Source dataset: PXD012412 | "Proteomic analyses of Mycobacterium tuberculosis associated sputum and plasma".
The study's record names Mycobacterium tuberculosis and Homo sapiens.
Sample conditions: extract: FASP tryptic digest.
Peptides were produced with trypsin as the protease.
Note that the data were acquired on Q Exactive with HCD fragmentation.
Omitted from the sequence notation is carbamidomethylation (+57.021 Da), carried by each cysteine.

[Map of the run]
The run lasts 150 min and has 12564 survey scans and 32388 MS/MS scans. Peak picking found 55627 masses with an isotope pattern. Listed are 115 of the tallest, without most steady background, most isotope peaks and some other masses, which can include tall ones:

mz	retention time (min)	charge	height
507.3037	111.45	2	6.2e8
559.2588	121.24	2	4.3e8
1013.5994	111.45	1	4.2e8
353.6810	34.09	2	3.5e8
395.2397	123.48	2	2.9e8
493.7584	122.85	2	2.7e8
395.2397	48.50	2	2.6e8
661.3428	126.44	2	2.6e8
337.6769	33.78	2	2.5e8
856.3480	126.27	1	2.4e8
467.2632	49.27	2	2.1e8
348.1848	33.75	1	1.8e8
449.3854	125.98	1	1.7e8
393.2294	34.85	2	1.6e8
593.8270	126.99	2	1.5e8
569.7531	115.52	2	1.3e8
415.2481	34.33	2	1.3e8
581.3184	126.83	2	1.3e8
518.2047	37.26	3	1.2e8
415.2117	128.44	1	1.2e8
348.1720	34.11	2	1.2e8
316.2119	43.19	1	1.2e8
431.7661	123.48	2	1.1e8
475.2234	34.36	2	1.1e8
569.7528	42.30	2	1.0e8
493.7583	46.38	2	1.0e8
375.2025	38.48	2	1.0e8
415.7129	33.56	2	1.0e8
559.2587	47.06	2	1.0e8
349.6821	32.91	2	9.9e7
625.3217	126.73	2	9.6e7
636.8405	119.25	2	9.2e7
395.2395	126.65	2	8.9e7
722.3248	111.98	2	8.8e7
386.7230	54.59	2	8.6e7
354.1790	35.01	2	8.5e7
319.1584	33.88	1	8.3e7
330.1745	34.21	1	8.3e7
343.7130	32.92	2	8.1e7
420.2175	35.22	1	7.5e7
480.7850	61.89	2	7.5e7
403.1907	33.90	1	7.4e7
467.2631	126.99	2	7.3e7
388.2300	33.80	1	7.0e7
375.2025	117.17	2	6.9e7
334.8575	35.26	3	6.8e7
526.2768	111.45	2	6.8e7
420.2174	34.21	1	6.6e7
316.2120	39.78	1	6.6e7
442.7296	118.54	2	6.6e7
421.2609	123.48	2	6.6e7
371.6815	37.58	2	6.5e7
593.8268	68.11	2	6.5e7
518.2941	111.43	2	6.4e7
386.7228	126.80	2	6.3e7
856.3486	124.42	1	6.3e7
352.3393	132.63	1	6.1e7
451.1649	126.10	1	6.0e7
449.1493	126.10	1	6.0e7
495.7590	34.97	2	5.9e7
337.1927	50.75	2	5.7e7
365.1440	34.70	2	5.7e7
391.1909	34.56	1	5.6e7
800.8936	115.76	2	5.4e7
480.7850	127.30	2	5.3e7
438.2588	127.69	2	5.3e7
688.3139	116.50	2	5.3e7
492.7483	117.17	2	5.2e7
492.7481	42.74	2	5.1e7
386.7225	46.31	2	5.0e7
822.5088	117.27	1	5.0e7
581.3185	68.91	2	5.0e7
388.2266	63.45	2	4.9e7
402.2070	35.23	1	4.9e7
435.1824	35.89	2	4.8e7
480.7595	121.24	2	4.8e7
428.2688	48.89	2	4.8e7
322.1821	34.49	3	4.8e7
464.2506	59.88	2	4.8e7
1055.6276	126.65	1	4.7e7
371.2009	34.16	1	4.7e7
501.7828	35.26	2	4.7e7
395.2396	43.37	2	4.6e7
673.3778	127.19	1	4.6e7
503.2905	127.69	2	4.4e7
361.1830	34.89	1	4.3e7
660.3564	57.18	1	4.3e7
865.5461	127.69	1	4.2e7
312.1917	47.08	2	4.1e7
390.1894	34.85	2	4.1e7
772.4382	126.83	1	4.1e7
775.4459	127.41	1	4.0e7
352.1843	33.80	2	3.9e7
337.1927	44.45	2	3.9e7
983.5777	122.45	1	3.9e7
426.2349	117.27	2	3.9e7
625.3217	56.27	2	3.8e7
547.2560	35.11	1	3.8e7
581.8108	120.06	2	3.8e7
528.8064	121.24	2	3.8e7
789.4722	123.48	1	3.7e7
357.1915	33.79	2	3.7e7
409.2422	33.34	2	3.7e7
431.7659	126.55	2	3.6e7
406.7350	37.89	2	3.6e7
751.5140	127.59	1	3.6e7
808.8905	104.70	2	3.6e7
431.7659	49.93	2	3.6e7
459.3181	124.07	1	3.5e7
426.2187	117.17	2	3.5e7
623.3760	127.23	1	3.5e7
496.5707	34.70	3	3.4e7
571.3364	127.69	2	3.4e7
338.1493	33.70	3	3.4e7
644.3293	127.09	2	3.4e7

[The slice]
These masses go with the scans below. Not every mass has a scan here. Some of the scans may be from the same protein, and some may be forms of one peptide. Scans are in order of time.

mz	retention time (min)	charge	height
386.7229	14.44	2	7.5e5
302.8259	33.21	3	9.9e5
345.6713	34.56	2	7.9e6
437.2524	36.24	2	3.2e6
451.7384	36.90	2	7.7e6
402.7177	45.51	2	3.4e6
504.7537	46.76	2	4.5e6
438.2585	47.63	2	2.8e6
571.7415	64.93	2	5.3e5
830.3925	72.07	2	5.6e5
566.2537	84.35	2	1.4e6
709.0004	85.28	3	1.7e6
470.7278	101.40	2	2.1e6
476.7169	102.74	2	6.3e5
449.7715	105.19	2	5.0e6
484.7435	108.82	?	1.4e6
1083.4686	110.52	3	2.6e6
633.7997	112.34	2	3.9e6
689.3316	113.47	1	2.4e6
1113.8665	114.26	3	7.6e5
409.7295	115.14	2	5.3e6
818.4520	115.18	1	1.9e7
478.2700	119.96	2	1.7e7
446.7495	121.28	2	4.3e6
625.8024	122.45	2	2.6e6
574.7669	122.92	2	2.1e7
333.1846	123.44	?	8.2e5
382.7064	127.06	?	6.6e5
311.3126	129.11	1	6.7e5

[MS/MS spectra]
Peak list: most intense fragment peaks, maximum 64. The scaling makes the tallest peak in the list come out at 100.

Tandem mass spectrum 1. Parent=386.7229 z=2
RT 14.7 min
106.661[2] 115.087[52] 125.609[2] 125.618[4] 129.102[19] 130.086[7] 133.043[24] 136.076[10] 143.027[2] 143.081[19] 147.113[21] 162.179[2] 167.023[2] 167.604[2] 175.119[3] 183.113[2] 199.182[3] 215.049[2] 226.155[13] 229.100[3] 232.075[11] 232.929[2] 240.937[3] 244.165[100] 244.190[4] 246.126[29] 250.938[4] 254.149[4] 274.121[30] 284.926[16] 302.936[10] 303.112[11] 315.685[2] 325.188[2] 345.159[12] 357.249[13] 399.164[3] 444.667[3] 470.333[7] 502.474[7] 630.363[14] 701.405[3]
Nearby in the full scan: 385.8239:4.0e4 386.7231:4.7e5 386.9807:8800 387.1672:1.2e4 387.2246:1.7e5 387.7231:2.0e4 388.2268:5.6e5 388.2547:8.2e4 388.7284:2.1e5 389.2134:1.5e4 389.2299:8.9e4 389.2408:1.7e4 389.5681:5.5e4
Interpreted peaks: [(147.113, "y1 +K"), (244.165, "y2 +P"), (357.249, "y3 +L"), (470.333, "y4 +L"), (630.363, "y5 +C"), (315.685, "y5++"), (701.405, "y6 +A"), (143.081, "b2 +AA"), (303.112, "b3 +C"), (129.102, "y1-H2O"), (130.086, "y1-NH3"), (226.155, "y2-H2O"), (115.087, "a2"), (232.075, "internal AC"), (246.126, "internal CL-CO"), (274.121, "internal CL"), (345.159, "internal ACL"), (133.043, "immonium C(cam)")]
Ranking: {"AACLLPK": 0.99}
From: Albumin (ALB, P02768)

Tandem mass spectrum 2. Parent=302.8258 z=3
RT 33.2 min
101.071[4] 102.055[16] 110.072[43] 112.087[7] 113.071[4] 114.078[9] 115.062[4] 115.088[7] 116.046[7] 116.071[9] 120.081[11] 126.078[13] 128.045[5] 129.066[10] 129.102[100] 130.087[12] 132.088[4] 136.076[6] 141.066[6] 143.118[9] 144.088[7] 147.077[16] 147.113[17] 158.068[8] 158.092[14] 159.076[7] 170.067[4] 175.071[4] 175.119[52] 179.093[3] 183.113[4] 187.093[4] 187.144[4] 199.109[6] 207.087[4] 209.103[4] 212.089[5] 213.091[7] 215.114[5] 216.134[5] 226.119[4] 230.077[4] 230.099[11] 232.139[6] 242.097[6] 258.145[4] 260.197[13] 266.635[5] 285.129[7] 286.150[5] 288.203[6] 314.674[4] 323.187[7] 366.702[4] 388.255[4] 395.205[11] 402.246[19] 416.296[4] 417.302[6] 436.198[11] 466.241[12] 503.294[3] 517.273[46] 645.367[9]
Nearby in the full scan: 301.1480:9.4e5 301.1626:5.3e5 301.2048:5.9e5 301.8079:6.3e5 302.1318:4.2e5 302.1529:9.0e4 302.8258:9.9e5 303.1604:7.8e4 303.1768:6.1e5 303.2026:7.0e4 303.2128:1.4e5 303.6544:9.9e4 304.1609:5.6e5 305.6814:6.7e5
Interpreted peaks: [(175.119, "y1 +R"), (288.203, "y2 +I"), (402.246, "y3 +N"), (517.273, "y4 +D"), (645.367, "y5 +K"), (323.187, "y5++"), (366.702, "y6++ +S"), (175.071, "b2 +SS"), (158.092, "y1-NH3"), (314.674, "y5-NH3++"), (147.077, "a2"), (112.087, "immonium R-NH3")]
Ranking: {"SSSKDNIR": 0.99}
From: Ceruloplasmin (CP, P00450)

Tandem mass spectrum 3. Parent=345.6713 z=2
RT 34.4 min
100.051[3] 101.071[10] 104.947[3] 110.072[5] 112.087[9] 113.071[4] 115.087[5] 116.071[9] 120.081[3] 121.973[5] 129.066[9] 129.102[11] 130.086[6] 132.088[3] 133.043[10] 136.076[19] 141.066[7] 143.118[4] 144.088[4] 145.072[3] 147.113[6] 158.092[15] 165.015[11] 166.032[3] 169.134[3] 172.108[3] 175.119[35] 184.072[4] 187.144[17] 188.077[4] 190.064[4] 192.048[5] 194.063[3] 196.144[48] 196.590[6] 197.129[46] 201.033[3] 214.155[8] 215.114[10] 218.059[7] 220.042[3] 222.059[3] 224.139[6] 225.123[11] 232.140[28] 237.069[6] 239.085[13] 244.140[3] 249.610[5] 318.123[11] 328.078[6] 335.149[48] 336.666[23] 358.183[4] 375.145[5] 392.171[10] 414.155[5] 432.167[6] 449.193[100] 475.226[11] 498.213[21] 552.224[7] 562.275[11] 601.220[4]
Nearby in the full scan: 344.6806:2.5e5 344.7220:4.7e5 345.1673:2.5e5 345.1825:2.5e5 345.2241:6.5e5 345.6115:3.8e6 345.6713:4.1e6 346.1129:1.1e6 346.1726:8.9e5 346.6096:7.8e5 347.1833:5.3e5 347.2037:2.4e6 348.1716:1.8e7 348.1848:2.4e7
Interpreted peaks: [(175.119, "y1 +R"), (335.149, "y2 +C"), (392.171, "y3 +G"), (562.275, "y5 +VA"), (129.066, "b2 +AG"), (158.092, "y1-NH3"), (318.123, "y2-NH3"), (375.145, "y3-NH3"), (498.213, "b6-H2O"), (101.071, "a2"), (336.666, "p-H2O++"), (112.087, "immonium R-NH3"), (133.043, "immonium C(cam)")]
Ranking: {"AGVAGCR": 0.90}
From: Actin-related protein T3 (ACTRT3, Q9BYD9)

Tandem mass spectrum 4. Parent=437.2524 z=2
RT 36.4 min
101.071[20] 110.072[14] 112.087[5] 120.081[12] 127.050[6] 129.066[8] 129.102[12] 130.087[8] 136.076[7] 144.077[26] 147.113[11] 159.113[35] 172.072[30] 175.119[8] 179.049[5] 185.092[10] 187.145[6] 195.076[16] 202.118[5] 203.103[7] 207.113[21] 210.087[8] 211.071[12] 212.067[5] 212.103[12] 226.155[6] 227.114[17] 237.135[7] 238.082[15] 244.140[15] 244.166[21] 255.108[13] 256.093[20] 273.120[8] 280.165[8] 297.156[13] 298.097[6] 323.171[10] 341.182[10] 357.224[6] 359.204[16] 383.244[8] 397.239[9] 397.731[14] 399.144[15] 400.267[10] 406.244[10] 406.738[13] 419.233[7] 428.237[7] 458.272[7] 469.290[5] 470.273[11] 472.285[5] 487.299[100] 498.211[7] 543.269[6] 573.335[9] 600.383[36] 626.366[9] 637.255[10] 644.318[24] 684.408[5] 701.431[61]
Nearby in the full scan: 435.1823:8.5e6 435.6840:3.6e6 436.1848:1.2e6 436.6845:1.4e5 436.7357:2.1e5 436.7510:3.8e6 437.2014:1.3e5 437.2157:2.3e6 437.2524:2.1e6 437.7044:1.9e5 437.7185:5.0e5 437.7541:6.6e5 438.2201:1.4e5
Interpreted peaks: [(147.113, "y1 +K"), (400.267, "y3 +PR"), (487.299, "y4 +S"), (129.102, "y1-H2O"), (130.087, "y1-NH3"), (383.244, "y3-NH3"), (469.290, "y4-H2O"), (470.273, "y4-NH3"), (185.092, "b4-NH3++"), (428.237, "p-NH3++"), (112.087, "immonium R-NH3")]
Ranking: {"KAEGSPRK picked at isotope +1": 0.30}
From: Transcription factor HIVEP3 (HIVEP3, Q5T1R4), if the peptide is right

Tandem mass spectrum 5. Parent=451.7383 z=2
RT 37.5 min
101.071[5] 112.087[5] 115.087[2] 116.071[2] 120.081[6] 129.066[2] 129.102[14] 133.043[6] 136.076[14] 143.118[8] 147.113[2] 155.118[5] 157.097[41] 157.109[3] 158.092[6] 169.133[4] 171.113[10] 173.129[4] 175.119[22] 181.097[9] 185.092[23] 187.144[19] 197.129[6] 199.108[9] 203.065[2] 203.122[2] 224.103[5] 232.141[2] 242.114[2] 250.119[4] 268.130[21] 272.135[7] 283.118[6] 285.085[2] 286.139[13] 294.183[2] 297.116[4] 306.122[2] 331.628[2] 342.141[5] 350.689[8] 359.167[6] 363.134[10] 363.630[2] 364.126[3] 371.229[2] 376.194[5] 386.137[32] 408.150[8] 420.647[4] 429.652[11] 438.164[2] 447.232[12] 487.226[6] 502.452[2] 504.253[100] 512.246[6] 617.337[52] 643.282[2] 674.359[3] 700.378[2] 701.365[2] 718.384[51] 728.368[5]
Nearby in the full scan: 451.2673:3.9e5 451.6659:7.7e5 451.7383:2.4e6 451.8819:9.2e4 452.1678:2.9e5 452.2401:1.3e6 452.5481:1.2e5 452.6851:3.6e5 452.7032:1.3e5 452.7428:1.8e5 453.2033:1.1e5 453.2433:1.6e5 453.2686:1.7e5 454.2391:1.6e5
Interpreted peaks: [(175.119, "y1 +R"), (376.194, "y3 +SN"), (447.232, "y4 +A"), (504.253, "y5 +G"), (617.337, "y6 +L"), (718.384, "y7 +T"), (185.092, "b2 +SP"), (286.139, "b3 +T"), (157.109, "y1-H2O"), (158.092, "y1-NH3"), (272.135, "y2-NH3"), (359.167, "y3-NH3"), (487.226, "y5-NH3"), (700.378, "y7-H2O"), (350.689, "y7-H2O++"), (268.130, "b3-H2O"), (157.097, "a2"), (101.071, "internal GA-CO"), (129.066, "internal GA"), (143.118, "internal LG-CO"), (171.113, "internal LG"), (181.097, "internal PT-H2O"), (199.108, "internal PT"), (112.087, "immonium R-NH3")]
Ranking: {"SPTLGASNR": 0.99}
From: Myeloperoxidase (MPO, P05164)

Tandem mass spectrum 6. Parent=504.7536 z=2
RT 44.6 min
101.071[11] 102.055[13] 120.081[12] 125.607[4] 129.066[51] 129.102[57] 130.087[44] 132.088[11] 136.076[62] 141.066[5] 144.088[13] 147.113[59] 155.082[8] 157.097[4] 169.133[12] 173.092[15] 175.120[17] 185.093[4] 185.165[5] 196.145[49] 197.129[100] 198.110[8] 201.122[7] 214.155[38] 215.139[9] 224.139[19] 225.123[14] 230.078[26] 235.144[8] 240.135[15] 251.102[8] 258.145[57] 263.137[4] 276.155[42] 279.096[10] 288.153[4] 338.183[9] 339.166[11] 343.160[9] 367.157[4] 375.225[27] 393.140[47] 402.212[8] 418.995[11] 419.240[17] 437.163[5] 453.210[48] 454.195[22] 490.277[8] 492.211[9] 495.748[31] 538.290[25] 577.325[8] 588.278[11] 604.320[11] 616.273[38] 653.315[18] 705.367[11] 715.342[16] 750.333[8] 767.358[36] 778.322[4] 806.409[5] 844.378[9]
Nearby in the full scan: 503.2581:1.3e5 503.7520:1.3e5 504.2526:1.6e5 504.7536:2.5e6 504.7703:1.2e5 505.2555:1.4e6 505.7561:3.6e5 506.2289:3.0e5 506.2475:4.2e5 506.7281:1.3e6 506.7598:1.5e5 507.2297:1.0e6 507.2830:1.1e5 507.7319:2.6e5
Interpreted peaks: [(147.113, "y1 +K"), (276.155, "y2 +E"), (375.225, "y3 +V"), (538.290, "y4 +Y"), (653.315, "y5 +D"), (767.358, "y6 +N"), (129.102, "y1-H2O"), (130.087, "y1-NH3"), (258.145, "y2-H2O"), (750.333, "y6-NH3"), (224.139, "b2-H2O"), (225.123, "b2-NH3"), (338.183, "b3-H2O"), (339.166, "b3-NH3"), (453.210, "b4-H2O"), (454.195, "b4-NH3"), (616.273, "b5-H2O"), (715.342, "b6-H2O"), (844.378, "b7-H2O"), (101.071, "a1"), (214.155, "a2"), (495.748, "p-H2O++"), (230.078, "internal ND"), (235.144, "internal YV-CO"), (251.102, "internal DY-CO"), (263.137, "internal YV"), (279.096, "internal DY"), (343.160, "internal IND"), (393.140, "internal NDY"), (492.211, "internal NDYV"), (102.055, "immonium E"), (136.076, "immonium Y")]
Ranking: {"QINDYVEK": 0.99}
From: Alpha-1-antitrypsin (SERPINA1, P01009)

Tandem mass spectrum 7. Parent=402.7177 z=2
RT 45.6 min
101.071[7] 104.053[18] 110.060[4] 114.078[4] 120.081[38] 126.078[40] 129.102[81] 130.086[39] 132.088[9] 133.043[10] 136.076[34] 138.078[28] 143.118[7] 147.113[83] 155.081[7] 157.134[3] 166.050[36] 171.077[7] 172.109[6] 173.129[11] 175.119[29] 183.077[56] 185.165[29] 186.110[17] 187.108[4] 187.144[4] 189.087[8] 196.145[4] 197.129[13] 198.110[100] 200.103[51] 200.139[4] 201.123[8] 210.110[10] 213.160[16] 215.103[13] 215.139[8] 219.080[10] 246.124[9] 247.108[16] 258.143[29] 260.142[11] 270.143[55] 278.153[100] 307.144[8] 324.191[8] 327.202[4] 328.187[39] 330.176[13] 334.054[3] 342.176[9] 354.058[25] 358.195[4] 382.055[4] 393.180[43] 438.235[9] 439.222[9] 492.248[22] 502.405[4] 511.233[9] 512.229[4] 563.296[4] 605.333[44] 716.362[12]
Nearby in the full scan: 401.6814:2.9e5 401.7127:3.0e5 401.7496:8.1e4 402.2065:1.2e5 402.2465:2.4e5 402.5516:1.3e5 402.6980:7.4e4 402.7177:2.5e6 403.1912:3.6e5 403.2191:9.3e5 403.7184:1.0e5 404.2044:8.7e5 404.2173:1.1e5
Interpreted peaks: [(147.113, "y1 +K"), (278.153, "y2 +M"), (393.180, "y3 +D"), (492.248, "y4 +V"), (605.333, "y5 +L"), (200.103, "b2 +AQ"), (129.102, "y1-H2O"), (130.086, "y1-NH3"), (260.142, "y2-H2O"), (716.362, "y6-NH3"), (358.195, "y6-H2O++"), (183.077, "b2-NH3"), (172.109, "a2"), (328.187, "internal LVD"), (101.071, "immonium Q"), (104.053, "immonium M")]
Ranking: {"AQLVDMK": 0.99}
From: Fibrinogen alpha chain (FGA, P02671)

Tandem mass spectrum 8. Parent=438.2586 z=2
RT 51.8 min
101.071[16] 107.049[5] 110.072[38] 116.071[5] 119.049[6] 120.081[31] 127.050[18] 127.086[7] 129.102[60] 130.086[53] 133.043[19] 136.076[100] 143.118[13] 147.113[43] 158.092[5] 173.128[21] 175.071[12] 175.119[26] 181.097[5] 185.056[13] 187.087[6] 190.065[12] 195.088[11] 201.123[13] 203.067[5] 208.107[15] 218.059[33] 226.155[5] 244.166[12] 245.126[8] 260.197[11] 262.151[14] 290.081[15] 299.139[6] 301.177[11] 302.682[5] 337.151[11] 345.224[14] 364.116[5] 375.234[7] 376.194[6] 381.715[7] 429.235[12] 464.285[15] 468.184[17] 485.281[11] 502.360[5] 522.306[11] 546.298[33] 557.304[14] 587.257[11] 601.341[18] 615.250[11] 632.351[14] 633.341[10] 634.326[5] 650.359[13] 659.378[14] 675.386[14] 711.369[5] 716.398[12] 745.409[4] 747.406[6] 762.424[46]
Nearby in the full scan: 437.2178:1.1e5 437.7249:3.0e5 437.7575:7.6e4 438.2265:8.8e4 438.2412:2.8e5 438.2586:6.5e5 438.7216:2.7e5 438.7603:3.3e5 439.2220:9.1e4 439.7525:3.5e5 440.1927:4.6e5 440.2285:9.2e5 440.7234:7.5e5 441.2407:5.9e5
Interpreted peaks: [(175.119, "y1 +R"), (262.151, "y2 +S"), (375.234, "y3 +I"), (522.306, "y4 +F"), (650.359, "y5 +Q"), (747.406, "y6 +P"), (226.155, "b2 +KP"), (158.092, "y1-NH3"), (245.126, "y2-NH3"), (632.351, "y5-H2O"), (633.341, "y5-NH3"), (101.071, "immonium Q"), (120.081, "immonium F")]
Ranking: {"KPQFISR": 0.90}
From: Unconventional myosin-IXa (MYO9A, B2RTY4) (or a close relative)

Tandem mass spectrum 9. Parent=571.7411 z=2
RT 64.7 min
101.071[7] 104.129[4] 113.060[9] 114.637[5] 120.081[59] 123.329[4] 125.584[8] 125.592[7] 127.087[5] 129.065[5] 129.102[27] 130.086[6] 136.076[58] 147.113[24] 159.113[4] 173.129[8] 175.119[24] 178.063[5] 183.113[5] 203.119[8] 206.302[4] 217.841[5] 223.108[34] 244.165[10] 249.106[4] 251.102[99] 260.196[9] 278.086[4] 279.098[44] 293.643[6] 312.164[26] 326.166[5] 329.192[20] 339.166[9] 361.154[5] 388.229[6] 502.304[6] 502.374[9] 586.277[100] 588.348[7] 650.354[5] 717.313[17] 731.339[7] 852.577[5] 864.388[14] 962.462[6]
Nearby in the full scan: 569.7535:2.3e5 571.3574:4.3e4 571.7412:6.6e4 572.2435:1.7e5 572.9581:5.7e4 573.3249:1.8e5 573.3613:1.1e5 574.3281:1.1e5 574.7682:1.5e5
Interpreted peaks: [(175.119, "y1 +R"), (329.192, "y3 +PG"), (586.277, "y5 +PC"), (293.643, "y5++"), (717.313, "y6 +M"), (864.388, "y7 +F"), (279.098, "b2 +DY"), (312.164, "y3-NH3"), (251.102, "a2"), (120.081, "immonium F"), (136.076, "immonium Y")]
Ranking: {"DYFMPCPGR": 0.99}
From: Hemopexin (HPX, P02790)

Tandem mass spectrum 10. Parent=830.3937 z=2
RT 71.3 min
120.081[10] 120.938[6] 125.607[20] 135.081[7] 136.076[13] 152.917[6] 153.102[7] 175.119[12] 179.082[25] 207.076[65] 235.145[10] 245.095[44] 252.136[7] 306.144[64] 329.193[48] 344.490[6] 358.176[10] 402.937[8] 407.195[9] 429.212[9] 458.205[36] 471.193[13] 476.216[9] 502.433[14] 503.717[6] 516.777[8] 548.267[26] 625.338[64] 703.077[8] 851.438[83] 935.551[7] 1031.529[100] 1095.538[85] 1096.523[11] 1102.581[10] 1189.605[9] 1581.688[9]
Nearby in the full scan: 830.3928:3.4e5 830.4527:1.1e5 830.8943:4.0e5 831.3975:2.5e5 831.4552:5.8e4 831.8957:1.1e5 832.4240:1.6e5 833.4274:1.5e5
Interpreted peaks: [(175.119, "y1 +R"), (329.193, "y3 +PG"), (625.338, "y6 +PQA"), (851.438, "y8 +PE"), (1095.538, "y10 +PM[Oxidation]"), (548.267, "y10++"), (207.076, "b1 +[Carbamyl]-Y"), (306.144, "b2 +V"), (407.195, "b3 +T"), (1031.529, "y10-CH4SO"), (476.216, "b4-H2O"), (179.082, "a1"), (245.095, "internal PM[Oxidation]"), (471.193, "internal PM[Oxidation]PE"), (136.076, "immonium Y")]
Ranking: {"[Carbamyl]-YVTSAPM[Oxidation]PEPQAPGR": 0.90}
From: Immunoglobulin heavy constant mu (IGHM, P01871) (or a close relative)

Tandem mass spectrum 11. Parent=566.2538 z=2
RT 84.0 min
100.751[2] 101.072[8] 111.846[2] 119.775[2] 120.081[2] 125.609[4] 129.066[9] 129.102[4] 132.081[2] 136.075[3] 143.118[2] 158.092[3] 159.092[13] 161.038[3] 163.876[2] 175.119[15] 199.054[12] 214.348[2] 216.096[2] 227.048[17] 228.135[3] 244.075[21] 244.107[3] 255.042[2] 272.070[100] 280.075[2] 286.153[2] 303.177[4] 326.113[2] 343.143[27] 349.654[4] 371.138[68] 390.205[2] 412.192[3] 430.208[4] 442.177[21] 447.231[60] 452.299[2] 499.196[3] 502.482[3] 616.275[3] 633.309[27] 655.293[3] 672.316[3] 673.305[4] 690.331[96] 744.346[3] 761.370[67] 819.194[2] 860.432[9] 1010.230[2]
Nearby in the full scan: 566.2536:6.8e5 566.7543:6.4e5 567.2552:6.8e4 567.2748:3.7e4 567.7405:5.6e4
Interpreted peaks: [(175.119, "y1 +R"), (303.177, "y2 +Q"), (390.205, "y3 +S"), (447.231, "y4 +G"), (633.309, "y5 +W"), (690.331, "y6 +G"), (761.370, "y7 +A"), (860.432, "y8 +V"), (272.070, "b2 +CQ[Ammonia-loss]"), (371.138, "b3 +V"), (442.177, "b4 +A"), (499.196, "b5 +G"), (158.092, "y1-NH3"), (286.153, "y2-NH3"), (430.208, "y4-NH3"), (672.316, "y6-H2O"), (673.305, "y6-NH3"), (744.346, "y7-NH3"), (255.042, "b2-NH3"), (244.075, "a2"), (343.143, "a3"), (129.066, "internal AG"), (216.096, "internal SQ"), (228.135, "internal VAG"), (244.107, "internal GW"), (101.072, "immonium Q"), (159.092, "immonium W")]
Ranking: {"CQ[Ammonia-loss]VAGWGSQR": 0.90}
From: Azurocidin (AZU1, P20160)

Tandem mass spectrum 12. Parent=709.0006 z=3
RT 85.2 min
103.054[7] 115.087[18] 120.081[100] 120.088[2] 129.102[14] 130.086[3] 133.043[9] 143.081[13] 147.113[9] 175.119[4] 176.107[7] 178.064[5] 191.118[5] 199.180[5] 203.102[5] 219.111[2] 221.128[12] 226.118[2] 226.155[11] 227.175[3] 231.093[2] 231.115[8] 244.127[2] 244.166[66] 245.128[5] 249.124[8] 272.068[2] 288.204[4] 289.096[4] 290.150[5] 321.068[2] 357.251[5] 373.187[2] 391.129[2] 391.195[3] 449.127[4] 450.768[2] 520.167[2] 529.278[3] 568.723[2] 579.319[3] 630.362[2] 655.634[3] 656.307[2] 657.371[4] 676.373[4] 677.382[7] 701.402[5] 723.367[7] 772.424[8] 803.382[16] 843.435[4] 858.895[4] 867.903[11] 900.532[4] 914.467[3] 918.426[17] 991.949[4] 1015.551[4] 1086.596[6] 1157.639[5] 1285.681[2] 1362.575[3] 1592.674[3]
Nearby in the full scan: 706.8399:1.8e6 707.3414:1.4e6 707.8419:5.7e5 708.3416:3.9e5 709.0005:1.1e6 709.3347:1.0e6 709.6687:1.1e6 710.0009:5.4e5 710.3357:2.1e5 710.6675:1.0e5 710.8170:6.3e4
Compared with scan 1, the neutral mass is about 1352.55 Da heavier. Shared peaks include scan 1's b2, y1, y2, y3, y5 and y6. Moved by the same mass, divided by the ion's charge: that scan's y5++ to 991.949 (y17++ here).
Interpreted peaks: [(147.113, "y1 +K"), (244.166, "y2 +P"), (357.251, "y3 +L"), (630.362, "y5 +CL"), (701.402, "y6 +A"), (772.424, "y7 +A"), (900.532, "y8 +K"), (450.768, "y8++"), (1015.551, "y9 +D"), (1086.596, "y10 +A"), (1157.639, "y11 +A"), (579.319, "y11++"), (1285.681, "y12 +Q"), (723.367, "y13++ +C"), (803.382, "y14++ +C"), (867.903, "y15++ +E"), (918.426, "y16++ +T"), (991.949, "y17++ +F"), (143.081, "b2 +AA"), (290.150, "b3 +F"), (391.195, "b4 +T"), (129.102, "y1-H2O"), (130.086, "y1-NH3"), (226.155, "y2-H2O"), (858.895, "y15-H2O++"), (373.187, "b4-H2O"), (115.087, "a2"), (191.118, "internal AF-CO"), (199.180, "internal LL-CO"), (219.111, "internal AF"), (221.128, "internal FT-CO"), (227.175, "internal LL"), (244.127, "internal DK"), (249.124, "internal FT"), (289.096, "internal CQ"), (321.068, "internal CC"), (391.129, "internal TEC"), (449.127, "internal CCQ"), (520.167, "internal CCQA"), (120.081, "immonium F"), (133.043, "immonium C(cam)")]
Ranking: {"AAFTECCQAADKAACLLPK": 0.99}
From: Albumin (ALB, P02768)

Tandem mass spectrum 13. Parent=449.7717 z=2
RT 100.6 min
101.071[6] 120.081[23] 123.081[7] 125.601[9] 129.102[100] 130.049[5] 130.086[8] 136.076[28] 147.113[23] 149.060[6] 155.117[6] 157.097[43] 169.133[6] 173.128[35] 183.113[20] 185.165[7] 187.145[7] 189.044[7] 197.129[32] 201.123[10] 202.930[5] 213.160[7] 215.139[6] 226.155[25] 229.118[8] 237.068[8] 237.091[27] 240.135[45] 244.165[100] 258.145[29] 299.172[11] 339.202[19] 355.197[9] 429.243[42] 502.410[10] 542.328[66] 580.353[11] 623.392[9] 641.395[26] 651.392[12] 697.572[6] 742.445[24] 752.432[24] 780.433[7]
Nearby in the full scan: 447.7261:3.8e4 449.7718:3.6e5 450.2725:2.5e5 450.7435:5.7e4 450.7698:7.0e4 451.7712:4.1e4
Interpreted peaks: [(147.113, "y1 +K"), (641.395, "y6"), (258.145, "b2 +EK"), (355.197, "b3 +P"), (580.353, "b5 +PK"), (651.392, "b6 +A"), (752.432, "b7 +T"), (129.102, "y1-H2O"), (130.086, "y1-NH3"), (623.392, "y6-H2O"), (240.135, "b2-H2O")]
Ranking: {"EKPPKATK": 0.99}
From: Adipocyte enhancer-binding protein 1 (AEBP1, Q8IUX7)

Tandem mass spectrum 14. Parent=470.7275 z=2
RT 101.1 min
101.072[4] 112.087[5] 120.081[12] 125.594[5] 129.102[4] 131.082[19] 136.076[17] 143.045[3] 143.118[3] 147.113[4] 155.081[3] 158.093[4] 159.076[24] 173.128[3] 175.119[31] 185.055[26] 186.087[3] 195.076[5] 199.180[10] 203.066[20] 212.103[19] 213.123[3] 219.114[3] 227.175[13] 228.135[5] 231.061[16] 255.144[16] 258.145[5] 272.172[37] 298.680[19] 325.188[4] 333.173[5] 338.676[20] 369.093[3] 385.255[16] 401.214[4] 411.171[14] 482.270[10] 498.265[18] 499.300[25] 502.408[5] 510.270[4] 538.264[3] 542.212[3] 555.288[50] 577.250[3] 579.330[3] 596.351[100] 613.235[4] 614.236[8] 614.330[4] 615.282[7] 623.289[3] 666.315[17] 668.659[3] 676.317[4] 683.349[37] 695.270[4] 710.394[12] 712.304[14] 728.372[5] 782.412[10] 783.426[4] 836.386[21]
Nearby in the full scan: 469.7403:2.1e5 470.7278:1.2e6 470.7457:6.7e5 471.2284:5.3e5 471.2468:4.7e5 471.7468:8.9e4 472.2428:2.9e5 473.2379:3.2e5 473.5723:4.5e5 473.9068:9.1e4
Interpreted peaks: [(175.119, "y1 +R"), (272.172, "y2 +P"), (385.255, "y3 +L"), (499.300, "y4 +N"), (596.351, "y5 +P"), (298.680, "y5++"), (710.394, "y6 +N"), (231.061, "b2 +DD"), (158.093, "y1-NH3"), (255.144, "y2-NH3"), (482.270, "y4-NH3"), (579.330, "y5-NH3"), (203.066, "a2"), (325.188, "internal PNL"), (112.087, "immonium R-NH3")]
Ranking: {"DDNPNLPR": 0.99}
From: Albumin (ALB, P02768)
Probable co-eluting peptide: SAVQGPPER [z=2] - b2 159.076, b3 258.145, y3 401.214, y4 498.265, y5 555.288, y6 683.349, y7 782.412

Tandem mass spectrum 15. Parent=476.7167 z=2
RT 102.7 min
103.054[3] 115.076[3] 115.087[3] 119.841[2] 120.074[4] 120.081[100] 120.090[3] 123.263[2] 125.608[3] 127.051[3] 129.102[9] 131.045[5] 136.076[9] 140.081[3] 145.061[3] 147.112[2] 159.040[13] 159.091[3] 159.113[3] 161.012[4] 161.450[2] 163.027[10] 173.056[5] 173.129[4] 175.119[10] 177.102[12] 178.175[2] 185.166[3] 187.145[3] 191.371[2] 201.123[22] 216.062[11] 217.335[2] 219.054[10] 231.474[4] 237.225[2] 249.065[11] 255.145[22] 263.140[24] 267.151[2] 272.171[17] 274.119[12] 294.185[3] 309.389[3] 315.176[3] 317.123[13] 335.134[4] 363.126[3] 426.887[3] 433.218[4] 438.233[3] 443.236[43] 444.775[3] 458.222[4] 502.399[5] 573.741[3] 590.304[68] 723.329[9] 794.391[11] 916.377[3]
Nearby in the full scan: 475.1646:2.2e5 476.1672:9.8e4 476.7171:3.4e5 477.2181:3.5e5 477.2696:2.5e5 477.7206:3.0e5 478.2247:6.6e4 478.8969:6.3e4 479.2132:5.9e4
Interpreted peaks: [(175.119, "y1 +R"), (272.171, "y2 +P"), (443.236, "y4 +GN"), (590.304, "y5 +F"), (794.391, "y7 +GF"), (159.040, "b1 +[Carbamyl]-D"), (216.062, "b2 +G"), (363.126, "b3 +F"), (255.145, "y2-NH3"), (131.045, "a1"), (335.134, "a3"), (120.081, "immonium F")]
Ranking: {"[Carbamyl]-DGFFGNPR": 0.90}
From: Immunoglobulin heavy constant mu (IGHM, P01871) (or a close relative)

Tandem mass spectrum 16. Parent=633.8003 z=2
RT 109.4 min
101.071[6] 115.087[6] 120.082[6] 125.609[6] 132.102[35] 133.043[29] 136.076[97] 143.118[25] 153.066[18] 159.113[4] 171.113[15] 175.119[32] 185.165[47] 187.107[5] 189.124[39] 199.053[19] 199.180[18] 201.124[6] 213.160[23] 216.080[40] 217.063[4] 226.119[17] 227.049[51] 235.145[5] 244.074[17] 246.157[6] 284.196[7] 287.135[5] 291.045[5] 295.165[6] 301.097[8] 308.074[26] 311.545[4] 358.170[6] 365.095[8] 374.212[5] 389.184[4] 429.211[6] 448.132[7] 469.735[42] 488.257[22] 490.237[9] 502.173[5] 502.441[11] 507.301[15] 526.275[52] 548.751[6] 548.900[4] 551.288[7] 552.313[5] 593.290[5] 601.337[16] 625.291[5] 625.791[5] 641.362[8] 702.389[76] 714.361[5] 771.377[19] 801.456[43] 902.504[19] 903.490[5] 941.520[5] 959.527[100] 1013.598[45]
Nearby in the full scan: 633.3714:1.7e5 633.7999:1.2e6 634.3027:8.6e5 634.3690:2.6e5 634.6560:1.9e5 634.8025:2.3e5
Interpreted peaks: [(175.119, "y1 +R"), (246.157, "y2 +A"), (374.212, "y3 +Q"), (488.257, "y4 +N"), (601.337, "y5 +L"), (702.389, "y6 +T"), (801.456, "y7 +V"), (902.504, "y8 +T"), (959.527, "y9 +G"), (308.074, "b2 +CM[Oxidation]"), (365.095, "b3 +G"), (941.520, "y9-H2O"), (244.074, "b2-CH4SO"), (301.097, "b3-CH4SO"), (448.132, "b4-H2O"), (133.043, "a1"), (625.291, "p-NH3++"), (101.071, "immonium Q"), (625.791, "p-NH3++ isotope")]
Ranking: {"CM[Oxidation]GTVTLNQAR": 0.99}
From: Cathelicidin antimicrobial peptide (CAMP, P49913)

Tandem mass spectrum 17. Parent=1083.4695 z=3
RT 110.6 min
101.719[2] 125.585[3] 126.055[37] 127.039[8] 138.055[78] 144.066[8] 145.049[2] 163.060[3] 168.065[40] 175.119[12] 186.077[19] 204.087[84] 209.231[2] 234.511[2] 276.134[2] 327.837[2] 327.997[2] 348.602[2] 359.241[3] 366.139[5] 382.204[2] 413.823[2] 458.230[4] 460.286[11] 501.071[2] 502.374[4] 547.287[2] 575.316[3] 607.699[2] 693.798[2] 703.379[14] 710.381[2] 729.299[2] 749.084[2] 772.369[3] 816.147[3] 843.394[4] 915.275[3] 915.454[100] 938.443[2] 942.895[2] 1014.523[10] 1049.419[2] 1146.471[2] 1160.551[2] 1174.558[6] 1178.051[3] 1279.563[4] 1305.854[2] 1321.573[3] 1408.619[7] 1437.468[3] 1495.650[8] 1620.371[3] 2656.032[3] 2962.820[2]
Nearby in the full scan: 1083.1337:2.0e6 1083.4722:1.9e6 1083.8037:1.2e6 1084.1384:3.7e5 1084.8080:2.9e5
Interpreted peaks: [(175.119, "y1 +R"), (359.241, "y3 +AI"), (460.286, "y4 +T"), (575.316, "y5 +D"), (703.379, "y6 +Q"), (915.454, "y8 +PD"), (458.230, "y8++"), (1014.523, "y9 +V"), (1174.558, "y10 +C"), (1321.573, "y11 +M[Oxidation]"), (1408.619, "y12 +S"), (1495.650, "y13 +S"), (547.287, "b5"), (772.369, "b7-NH3"), (843.394, "b8-NH3"), (138.055, "HexNAc fragment oxonium"), (144.066, "HexNAc fragment oxonium"), (168.065, "HexNAc-2H2O oxonium"), (186.077, "HexNAc-H2O oxonium"), (204.087, "HexNAc oxonium"), (366.139, "HexHexNAc oxonium"), (1178.051, "Y0++"), (1279.563, "Y1++"), (276.134, "internal FQ")]
Ranking: {"GLTFQQN[Glycan:HexNAc2Hex3]ASSM[Oxidation]CVPDQDTAIR picked at isotope +1": 0.90}
From: Immunoglobulin heavy constant mu (IGHM, P01871) (or a close relative)

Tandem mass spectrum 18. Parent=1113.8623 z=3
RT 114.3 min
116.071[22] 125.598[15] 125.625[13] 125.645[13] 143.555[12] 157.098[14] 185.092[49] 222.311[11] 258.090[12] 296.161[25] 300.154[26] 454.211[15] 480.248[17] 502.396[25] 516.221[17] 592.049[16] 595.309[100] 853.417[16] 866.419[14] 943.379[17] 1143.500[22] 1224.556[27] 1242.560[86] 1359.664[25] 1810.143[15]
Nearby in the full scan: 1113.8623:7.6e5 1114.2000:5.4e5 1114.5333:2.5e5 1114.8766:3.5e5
Interpreted peaks: [(116.071, "y1 +P"), (300.154, "y3 +PS"), (595.309, "y6 +PPT"), (1359.664, "y14"), (516.221, "b4"), (943.379, "b8"), (1143.500, "b10 +VT"), (1242.560, "b11 +V"), (185.092, "y2-H2O"), (480.248, "y5-H2O"), (1224.556, "b11-H2O"), (258.090, "internal PC"), (296.161, "internal TPP"), (454.211, "internal VPCP")]
Ranking: {"HYTNPSQDVTVPCPVPSTPPTPSPSTPPTPSP": 0.90}
From: Immunoglobulin heavy constant alpha 1 (IGHA1, P01876)

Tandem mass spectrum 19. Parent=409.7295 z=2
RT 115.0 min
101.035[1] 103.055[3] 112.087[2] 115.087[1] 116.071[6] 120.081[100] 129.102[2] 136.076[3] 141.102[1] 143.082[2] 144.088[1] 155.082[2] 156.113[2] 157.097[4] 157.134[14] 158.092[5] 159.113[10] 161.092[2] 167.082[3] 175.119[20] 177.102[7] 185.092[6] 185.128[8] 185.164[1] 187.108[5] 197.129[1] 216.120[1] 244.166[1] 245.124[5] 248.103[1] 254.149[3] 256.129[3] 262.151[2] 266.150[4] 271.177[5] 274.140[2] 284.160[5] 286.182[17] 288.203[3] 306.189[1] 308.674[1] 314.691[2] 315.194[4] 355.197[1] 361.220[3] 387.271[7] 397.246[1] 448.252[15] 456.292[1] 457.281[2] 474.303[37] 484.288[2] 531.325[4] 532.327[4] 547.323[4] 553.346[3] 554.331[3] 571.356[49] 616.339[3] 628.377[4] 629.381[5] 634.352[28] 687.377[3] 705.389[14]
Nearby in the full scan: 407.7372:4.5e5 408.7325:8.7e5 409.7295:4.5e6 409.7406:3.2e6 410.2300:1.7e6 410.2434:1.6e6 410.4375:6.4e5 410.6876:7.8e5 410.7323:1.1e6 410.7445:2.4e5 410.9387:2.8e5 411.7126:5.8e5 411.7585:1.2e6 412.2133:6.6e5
Interpreted peaks: [(175.119, "y1 +R"), (288.203, "y2 +L"), (387.271, "y3 +V"), (474.303, "y4 +S"), (571.356, "y5 +P"), (286.182, "y5++"), (101.035, "b1 +[Carbamyl]-G"), (248.103, "b2 +F"), (158.092, "y1-NH3"), (271.177, "y2-NH3"), (456.292, "y4-H2O"), (457.281, "y4-NH3"), (553.346, "y5-H2O"), (554.331, "y5-NH3"), (157.097, "internal PS-CO"), (159.113, "internal SV-CO"), (167.082, "internal PS-H2O"), (185.092, "internal PS"), (187.108, "internal SV"), (266.150, "internal PSV-H2O"), (284.160, "internal PSV"), (397.246, "internal PSVL"), (112.087, "immonium R-NH3"), (120.081, "immonium F")]
Ranking: {"[Carbamyl]-GFPSVLR": 0.85}
From: Immunoglobulin heavy constant mu (IGHM, P01871) (or a close relative)

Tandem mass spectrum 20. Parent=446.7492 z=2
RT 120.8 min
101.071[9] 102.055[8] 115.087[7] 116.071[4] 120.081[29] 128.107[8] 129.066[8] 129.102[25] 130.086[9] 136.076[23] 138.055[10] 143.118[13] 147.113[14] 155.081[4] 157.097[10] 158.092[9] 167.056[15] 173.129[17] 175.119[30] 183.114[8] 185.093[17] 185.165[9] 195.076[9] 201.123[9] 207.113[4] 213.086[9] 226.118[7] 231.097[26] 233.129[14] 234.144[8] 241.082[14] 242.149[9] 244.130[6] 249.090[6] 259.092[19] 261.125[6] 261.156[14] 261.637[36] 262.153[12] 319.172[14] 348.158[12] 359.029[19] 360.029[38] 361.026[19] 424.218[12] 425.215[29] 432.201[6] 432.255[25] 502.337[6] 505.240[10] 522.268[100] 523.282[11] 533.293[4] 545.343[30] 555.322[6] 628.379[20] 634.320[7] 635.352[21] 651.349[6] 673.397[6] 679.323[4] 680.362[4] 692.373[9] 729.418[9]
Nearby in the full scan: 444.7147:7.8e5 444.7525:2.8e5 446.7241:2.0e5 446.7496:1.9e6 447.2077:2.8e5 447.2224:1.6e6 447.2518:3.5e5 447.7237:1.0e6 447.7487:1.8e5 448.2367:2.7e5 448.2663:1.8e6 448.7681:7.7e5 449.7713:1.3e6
Interpreted peaks: [(175.119, "y1 +R"), (319.172, "y3 +SG"), (432.255, "y4 +I"), (545.343, "y5 +L"), (692.373, "y6 +M[Oxidation]"), (201.123, "b2 +VT"), (348.158, "b3 +M[Oxidation]"), (158.092, "y1-NH3"), (628.379, "y6-CH4SO"), (183.114, "b2-H2O"), (173.129, "a2")]
Ranking: {"VTM[Oxidation]LISGR": 0.90}
From: Lipocalin-1 (LCN1, P31025)

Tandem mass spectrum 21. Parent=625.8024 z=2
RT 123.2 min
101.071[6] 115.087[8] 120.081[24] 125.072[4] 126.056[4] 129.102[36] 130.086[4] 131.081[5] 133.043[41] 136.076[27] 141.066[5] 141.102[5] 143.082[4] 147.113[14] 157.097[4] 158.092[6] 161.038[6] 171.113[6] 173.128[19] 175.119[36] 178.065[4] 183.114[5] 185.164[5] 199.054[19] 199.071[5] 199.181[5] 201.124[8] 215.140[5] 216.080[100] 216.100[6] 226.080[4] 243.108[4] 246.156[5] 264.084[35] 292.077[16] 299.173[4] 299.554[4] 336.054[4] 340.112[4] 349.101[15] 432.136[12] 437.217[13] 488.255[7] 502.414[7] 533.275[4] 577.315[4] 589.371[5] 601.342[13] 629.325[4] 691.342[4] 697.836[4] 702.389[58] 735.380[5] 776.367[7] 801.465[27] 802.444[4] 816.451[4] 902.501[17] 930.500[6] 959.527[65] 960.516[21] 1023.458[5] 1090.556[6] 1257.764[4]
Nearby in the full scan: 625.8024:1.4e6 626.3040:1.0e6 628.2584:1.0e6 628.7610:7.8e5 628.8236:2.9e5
Against scan 16, the neutral mass is about 16.00 Da lighter. Recurring here: that scan's y1, y2, y4, y5, y6, y7, y8 and y9. Shifted by that mass: scan 16's b2 to 292.077, b3 to 349.101.
Interpreted peaks: [(175.119, "y1 +R"), (246.156, "y2 +A"), (488.255, "y4 +NQ"), (601.342, "y5 +L"), (702.389, "y6 +T"), (801.465, "y7 +V"), (902.501, "y8 +T"), (959.527, "y9 +G"), (1090.556, "y10 +M"), (292.077, "b2 +CM"), (349.101, "b3 +G"), (158.092, "y1-NH3"), (432.136, "b4-H2O"), (133.043, "a1"), (264.084, "a2"), (173.128, "internal TV-CO"), (183.114, "internal TV-H2O"), (201.124, "internal TV"), (215.140, "internal TL"), (243.108, "internal NQ"), (101.071, "immonium Q")]
Ranking: {"CMGTVTLNQAR": 0.99}
From: Cathelicidin antimicrobial peptide (CAMP, P49913)

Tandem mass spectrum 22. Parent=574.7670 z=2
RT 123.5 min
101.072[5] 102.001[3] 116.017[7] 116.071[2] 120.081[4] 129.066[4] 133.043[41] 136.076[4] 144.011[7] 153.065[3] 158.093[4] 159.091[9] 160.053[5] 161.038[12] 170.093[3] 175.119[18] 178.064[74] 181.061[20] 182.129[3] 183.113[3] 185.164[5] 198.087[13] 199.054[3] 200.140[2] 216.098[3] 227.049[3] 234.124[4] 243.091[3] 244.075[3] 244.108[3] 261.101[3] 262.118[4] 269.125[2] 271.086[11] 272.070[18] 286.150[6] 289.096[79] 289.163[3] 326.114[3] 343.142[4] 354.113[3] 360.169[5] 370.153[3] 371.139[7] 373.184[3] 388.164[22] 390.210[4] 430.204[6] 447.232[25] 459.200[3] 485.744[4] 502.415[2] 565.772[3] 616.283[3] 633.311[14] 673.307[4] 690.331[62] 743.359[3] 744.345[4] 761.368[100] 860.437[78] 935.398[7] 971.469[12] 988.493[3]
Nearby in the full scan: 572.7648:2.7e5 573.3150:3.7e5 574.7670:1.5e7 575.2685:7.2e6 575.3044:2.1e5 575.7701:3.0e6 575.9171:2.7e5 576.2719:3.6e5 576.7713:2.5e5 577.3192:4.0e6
Relative to scan 11, the neutral mass is about 17.03 Da heavier. Shared peaks include scan 11's y1, y3, y4, y5, y6, y7 and y8. Shifted by that mass: that scan's b2 to 289.096, b3 to 388.164, b4 to 459.200.
Interpreted peaks: [(175.119, "y1 +R"), (390.210, "y3 +SQ"), (447.232, "y4 +G"), (633.311, "y5 +W"), (690.331, "y6 +G"), (761.368, "y7 +A"), (860.437, "y8 +V"), (988.493, "y9 +Q"), (289.096, "b2 +CQ"), (388.164, "b3 +V"), (459.200, "b4 +A"), (158.093, "y1-NH3"), (286.150, "y2-NH3"), (373.184, "y3-NH3"), (430.204, "y4-NH3"), (616.283, "y5-NH3"), (673.307, "y6-NH3"), (743.359, "y7-H2O"), (744.345, "y7-NH3"), (971.469, "y9-NH3"), (485.744, "y9-H2O++"), (271.086, "b2-H2O"), (272.070, "b2-NH3"), (370.153, "b3-H2O"), (371.139, "b3-NH3"), (133.043, "a1"), (261.101, "a2"), (360.169, "a3"), (129.066, "internal AG"), (198.087, "internal SQ-H2O"), (216.098, "internal SQ"), (244.108, "internal GW"), (101.072, "immonium Q"), (159.091, "immonium W")]
Ranking: {"CQVAGWGSQR": 0.99}
From: Azurocidin (AZU1, P20160)

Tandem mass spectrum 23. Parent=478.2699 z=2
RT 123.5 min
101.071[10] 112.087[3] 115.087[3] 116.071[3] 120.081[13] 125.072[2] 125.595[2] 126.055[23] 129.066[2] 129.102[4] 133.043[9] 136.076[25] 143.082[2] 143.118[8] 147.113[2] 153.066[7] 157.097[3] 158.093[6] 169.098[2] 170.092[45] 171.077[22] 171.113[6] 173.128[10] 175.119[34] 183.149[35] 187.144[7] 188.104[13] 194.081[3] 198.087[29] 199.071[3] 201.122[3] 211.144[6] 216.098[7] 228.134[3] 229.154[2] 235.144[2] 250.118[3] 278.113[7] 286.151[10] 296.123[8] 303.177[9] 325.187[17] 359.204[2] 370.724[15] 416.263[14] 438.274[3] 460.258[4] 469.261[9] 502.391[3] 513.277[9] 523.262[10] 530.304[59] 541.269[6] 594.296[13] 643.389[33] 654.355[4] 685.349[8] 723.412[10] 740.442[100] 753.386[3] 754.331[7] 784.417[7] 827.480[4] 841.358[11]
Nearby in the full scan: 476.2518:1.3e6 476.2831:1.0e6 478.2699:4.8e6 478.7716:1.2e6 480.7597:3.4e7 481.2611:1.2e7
Interpreted peaks: [(175.119, "y1 +R"), (303.177, "y2 +Q"), (416.263, "y3 +L"), (530.304, "y4 +N"), (643.389, "y5 +I"), (740.442, "y6 +P"), (370.724, "y6++"), (827.480, "y7 +S"), (216.098, "b2 +QS"), (158.093, "y1-NH3"), (286.151, "y2-NH3"), (513.277, "y4-NH3"), (723.412, "y6-NH3"), (198.087, "b2-H2O"), (199.071, "b2-NH3"), (296.123, "b3-NH3"), (101.071, "a1"), (188.104, "a2"), (469.261, "p-H2O++"), (183.149, "internal PI-CO"), (211.144, "internal PI"), (228.134, "internal IN"), (325.187, "internal PIN"), (438.274, "internal PINL"), (112.087, "immonium R-NH3")]
Ranking: {"QSPINLQR": 0.99}
From: Carbonic anhydrase 6 (CA6, P23280)

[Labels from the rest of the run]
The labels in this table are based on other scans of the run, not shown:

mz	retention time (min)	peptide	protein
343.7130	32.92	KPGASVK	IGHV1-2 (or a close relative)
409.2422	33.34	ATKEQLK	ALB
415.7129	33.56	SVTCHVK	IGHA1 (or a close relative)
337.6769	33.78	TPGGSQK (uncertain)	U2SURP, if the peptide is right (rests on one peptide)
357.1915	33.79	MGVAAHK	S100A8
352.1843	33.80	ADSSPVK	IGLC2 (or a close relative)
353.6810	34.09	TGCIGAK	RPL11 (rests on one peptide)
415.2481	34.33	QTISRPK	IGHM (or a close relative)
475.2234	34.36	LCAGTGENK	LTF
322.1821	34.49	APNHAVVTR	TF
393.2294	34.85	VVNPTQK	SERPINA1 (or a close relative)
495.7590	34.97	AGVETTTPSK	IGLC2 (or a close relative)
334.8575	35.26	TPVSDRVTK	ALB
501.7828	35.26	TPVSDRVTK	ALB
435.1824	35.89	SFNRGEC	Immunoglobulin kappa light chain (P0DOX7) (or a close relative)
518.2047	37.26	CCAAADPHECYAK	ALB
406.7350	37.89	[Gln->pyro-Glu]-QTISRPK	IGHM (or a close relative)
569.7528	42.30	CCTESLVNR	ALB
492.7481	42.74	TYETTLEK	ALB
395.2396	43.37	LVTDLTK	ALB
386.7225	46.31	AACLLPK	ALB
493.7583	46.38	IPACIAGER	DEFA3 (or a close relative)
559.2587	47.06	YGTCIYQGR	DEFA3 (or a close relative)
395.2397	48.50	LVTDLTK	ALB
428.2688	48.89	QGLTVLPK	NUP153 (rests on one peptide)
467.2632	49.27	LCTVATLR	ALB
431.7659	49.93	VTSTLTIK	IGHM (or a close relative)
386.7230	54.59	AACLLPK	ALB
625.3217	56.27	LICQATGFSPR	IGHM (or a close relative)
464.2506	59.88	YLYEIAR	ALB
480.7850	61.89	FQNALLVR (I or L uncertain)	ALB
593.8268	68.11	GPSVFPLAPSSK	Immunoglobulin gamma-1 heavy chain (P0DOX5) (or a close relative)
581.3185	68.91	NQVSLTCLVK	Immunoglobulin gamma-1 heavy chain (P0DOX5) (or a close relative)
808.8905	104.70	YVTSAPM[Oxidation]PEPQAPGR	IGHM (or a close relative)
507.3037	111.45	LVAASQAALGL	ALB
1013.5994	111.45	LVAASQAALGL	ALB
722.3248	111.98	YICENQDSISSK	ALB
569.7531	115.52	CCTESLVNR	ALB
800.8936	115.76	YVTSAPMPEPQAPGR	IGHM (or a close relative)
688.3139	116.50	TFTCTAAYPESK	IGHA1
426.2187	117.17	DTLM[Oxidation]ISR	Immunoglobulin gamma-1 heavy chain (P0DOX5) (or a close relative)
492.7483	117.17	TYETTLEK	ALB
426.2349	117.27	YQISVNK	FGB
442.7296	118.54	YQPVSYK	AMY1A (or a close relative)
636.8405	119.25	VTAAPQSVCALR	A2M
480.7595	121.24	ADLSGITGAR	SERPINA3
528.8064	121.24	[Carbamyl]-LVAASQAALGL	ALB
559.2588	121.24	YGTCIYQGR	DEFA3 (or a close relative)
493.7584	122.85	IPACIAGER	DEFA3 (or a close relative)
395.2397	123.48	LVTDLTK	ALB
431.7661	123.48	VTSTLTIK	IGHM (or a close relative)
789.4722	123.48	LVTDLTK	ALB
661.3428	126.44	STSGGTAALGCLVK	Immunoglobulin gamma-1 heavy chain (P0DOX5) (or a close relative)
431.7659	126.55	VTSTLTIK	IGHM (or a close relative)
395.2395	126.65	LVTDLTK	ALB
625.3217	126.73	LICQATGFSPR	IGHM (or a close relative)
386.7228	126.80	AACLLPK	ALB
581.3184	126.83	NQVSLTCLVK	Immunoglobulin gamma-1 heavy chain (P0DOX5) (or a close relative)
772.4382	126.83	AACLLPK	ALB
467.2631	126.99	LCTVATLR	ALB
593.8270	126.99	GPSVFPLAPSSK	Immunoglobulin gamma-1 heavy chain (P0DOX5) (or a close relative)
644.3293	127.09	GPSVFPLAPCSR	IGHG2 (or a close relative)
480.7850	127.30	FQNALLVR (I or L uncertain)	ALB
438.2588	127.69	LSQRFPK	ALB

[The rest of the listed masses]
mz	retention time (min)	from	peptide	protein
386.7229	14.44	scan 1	AACLLPK	ALB
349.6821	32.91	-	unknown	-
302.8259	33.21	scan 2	SSSKDNIR	CP
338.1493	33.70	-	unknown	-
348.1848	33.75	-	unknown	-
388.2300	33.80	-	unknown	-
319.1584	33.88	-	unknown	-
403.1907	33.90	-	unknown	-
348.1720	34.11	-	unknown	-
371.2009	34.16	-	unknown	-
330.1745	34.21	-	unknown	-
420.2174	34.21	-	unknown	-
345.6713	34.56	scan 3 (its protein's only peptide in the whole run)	AGVAGCR	ACTRT3 (rests on one peptide)
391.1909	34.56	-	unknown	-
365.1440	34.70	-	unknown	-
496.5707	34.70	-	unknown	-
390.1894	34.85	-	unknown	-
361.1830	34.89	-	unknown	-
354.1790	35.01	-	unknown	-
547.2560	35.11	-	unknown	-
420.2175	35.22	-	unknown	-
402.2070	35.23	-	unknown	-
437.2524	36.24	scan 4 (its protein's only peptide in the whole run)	KAEGSPRK picked at isotope +1 (only a guess)	HIVEP3, if the peptide is right (rests on one peptide)
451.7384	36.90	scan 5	SPTLGASNR	MPO
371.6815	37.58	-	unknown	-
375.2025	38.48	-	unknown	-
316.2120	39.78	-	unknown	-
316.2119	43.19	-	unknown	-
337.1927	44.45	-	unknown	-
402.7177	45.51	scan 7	AQLVDMK	FGA
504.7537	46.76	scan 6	QINDYVEK	SERPINA1
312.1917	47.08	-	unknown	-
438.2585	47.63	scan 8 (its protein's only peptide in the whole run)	KPQFISR	MYO9A (or a close relative) (rests on one peptide)
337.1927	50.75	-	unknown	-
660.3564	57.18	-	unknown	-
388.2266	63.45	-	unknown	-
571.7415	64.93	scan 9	DYFMPCPGR	HPX
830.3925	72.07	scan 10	[Carbamyl]-YVTSAPM[Oxidation]PEPQAPGR	IGHM (or a close relative)
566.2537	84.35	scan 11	CQ[Ammonia-loss]VAGWGSQR	AZU1
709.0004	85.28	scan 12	AAFTECCQAADKAACLLPK	ALB
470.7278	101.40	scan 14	DDNPNLPR	ALB
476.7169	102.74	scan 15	[Carbamyl]-DGFFGNPR	IGHM (or a close relative)
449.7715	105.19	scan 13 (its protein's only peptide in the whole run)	EKPPKATK	AEBP1 (rests on one peptide)
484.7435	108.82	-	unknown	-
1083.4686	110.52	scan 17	GLTFQQN[Glycan:HexNAc2Hex3]ASSM[Oxidation]CVPDQDTAIR picked at isotope +1	IGHM (or a close relative)
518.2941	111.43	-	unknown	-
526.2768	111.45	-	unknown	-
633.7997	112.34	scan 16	CM[Oxidation]GTVTLNQAR	CAMP
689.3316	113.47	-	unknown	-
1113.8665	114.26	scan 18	HYTNPSQDVTVPCPVPSTPPTPSPSTPPTPSP	IGHA1
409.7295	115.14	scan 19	[Carbamyl]-GFPSVLR	IGHM (or a close relative)
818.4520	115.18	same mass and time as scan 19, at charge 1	[Carbamyl]-GFPSVLR	IGHM (or a close relative)
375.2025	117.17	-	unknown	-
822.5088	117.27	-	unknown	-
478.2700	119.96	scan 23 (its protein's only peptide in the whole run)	QSPINLQR	CA6 (rests on one peptide)
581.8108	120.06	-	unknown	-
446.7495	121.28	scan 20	VTM[Oxidation]LISGR	LCN1
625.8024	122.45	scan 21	CMGTVTLNQAR	CAMP
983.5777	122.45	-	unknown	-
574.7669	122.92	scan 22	CQVAGWGSQR	AZU1
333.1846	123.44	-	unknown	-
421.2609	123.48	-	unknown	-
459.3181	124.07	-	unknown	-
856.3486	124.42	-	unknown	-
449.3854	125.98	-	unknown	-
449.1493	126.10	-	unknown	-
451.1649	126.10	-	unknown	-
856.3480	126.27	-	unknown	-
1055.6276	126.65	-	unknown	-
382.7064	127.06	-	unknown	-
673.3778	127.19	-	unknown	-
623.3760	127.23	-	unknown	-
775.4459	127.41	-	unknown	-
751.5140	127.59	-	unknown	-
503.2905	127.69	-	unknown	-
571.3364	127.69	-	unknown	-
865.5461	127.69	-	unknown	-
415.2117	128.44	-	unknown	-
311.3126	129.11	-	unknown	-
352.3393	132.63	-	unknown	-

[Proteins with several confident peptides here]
- Scans 1, 12 and 14: 3 peptides of Albumin (ALB, P02768). These scans cover residues 131-138 and 187-205 of its 609 residues.
- Scans 10, 15, 17 and 19: 4 peptides of Immunoglobulin heavy constant mu (IGHM, P01871). These scans cover residues 55-61, 121-128, 203-223 and 377-391 of its 474 residues. Each could also come from a close relative.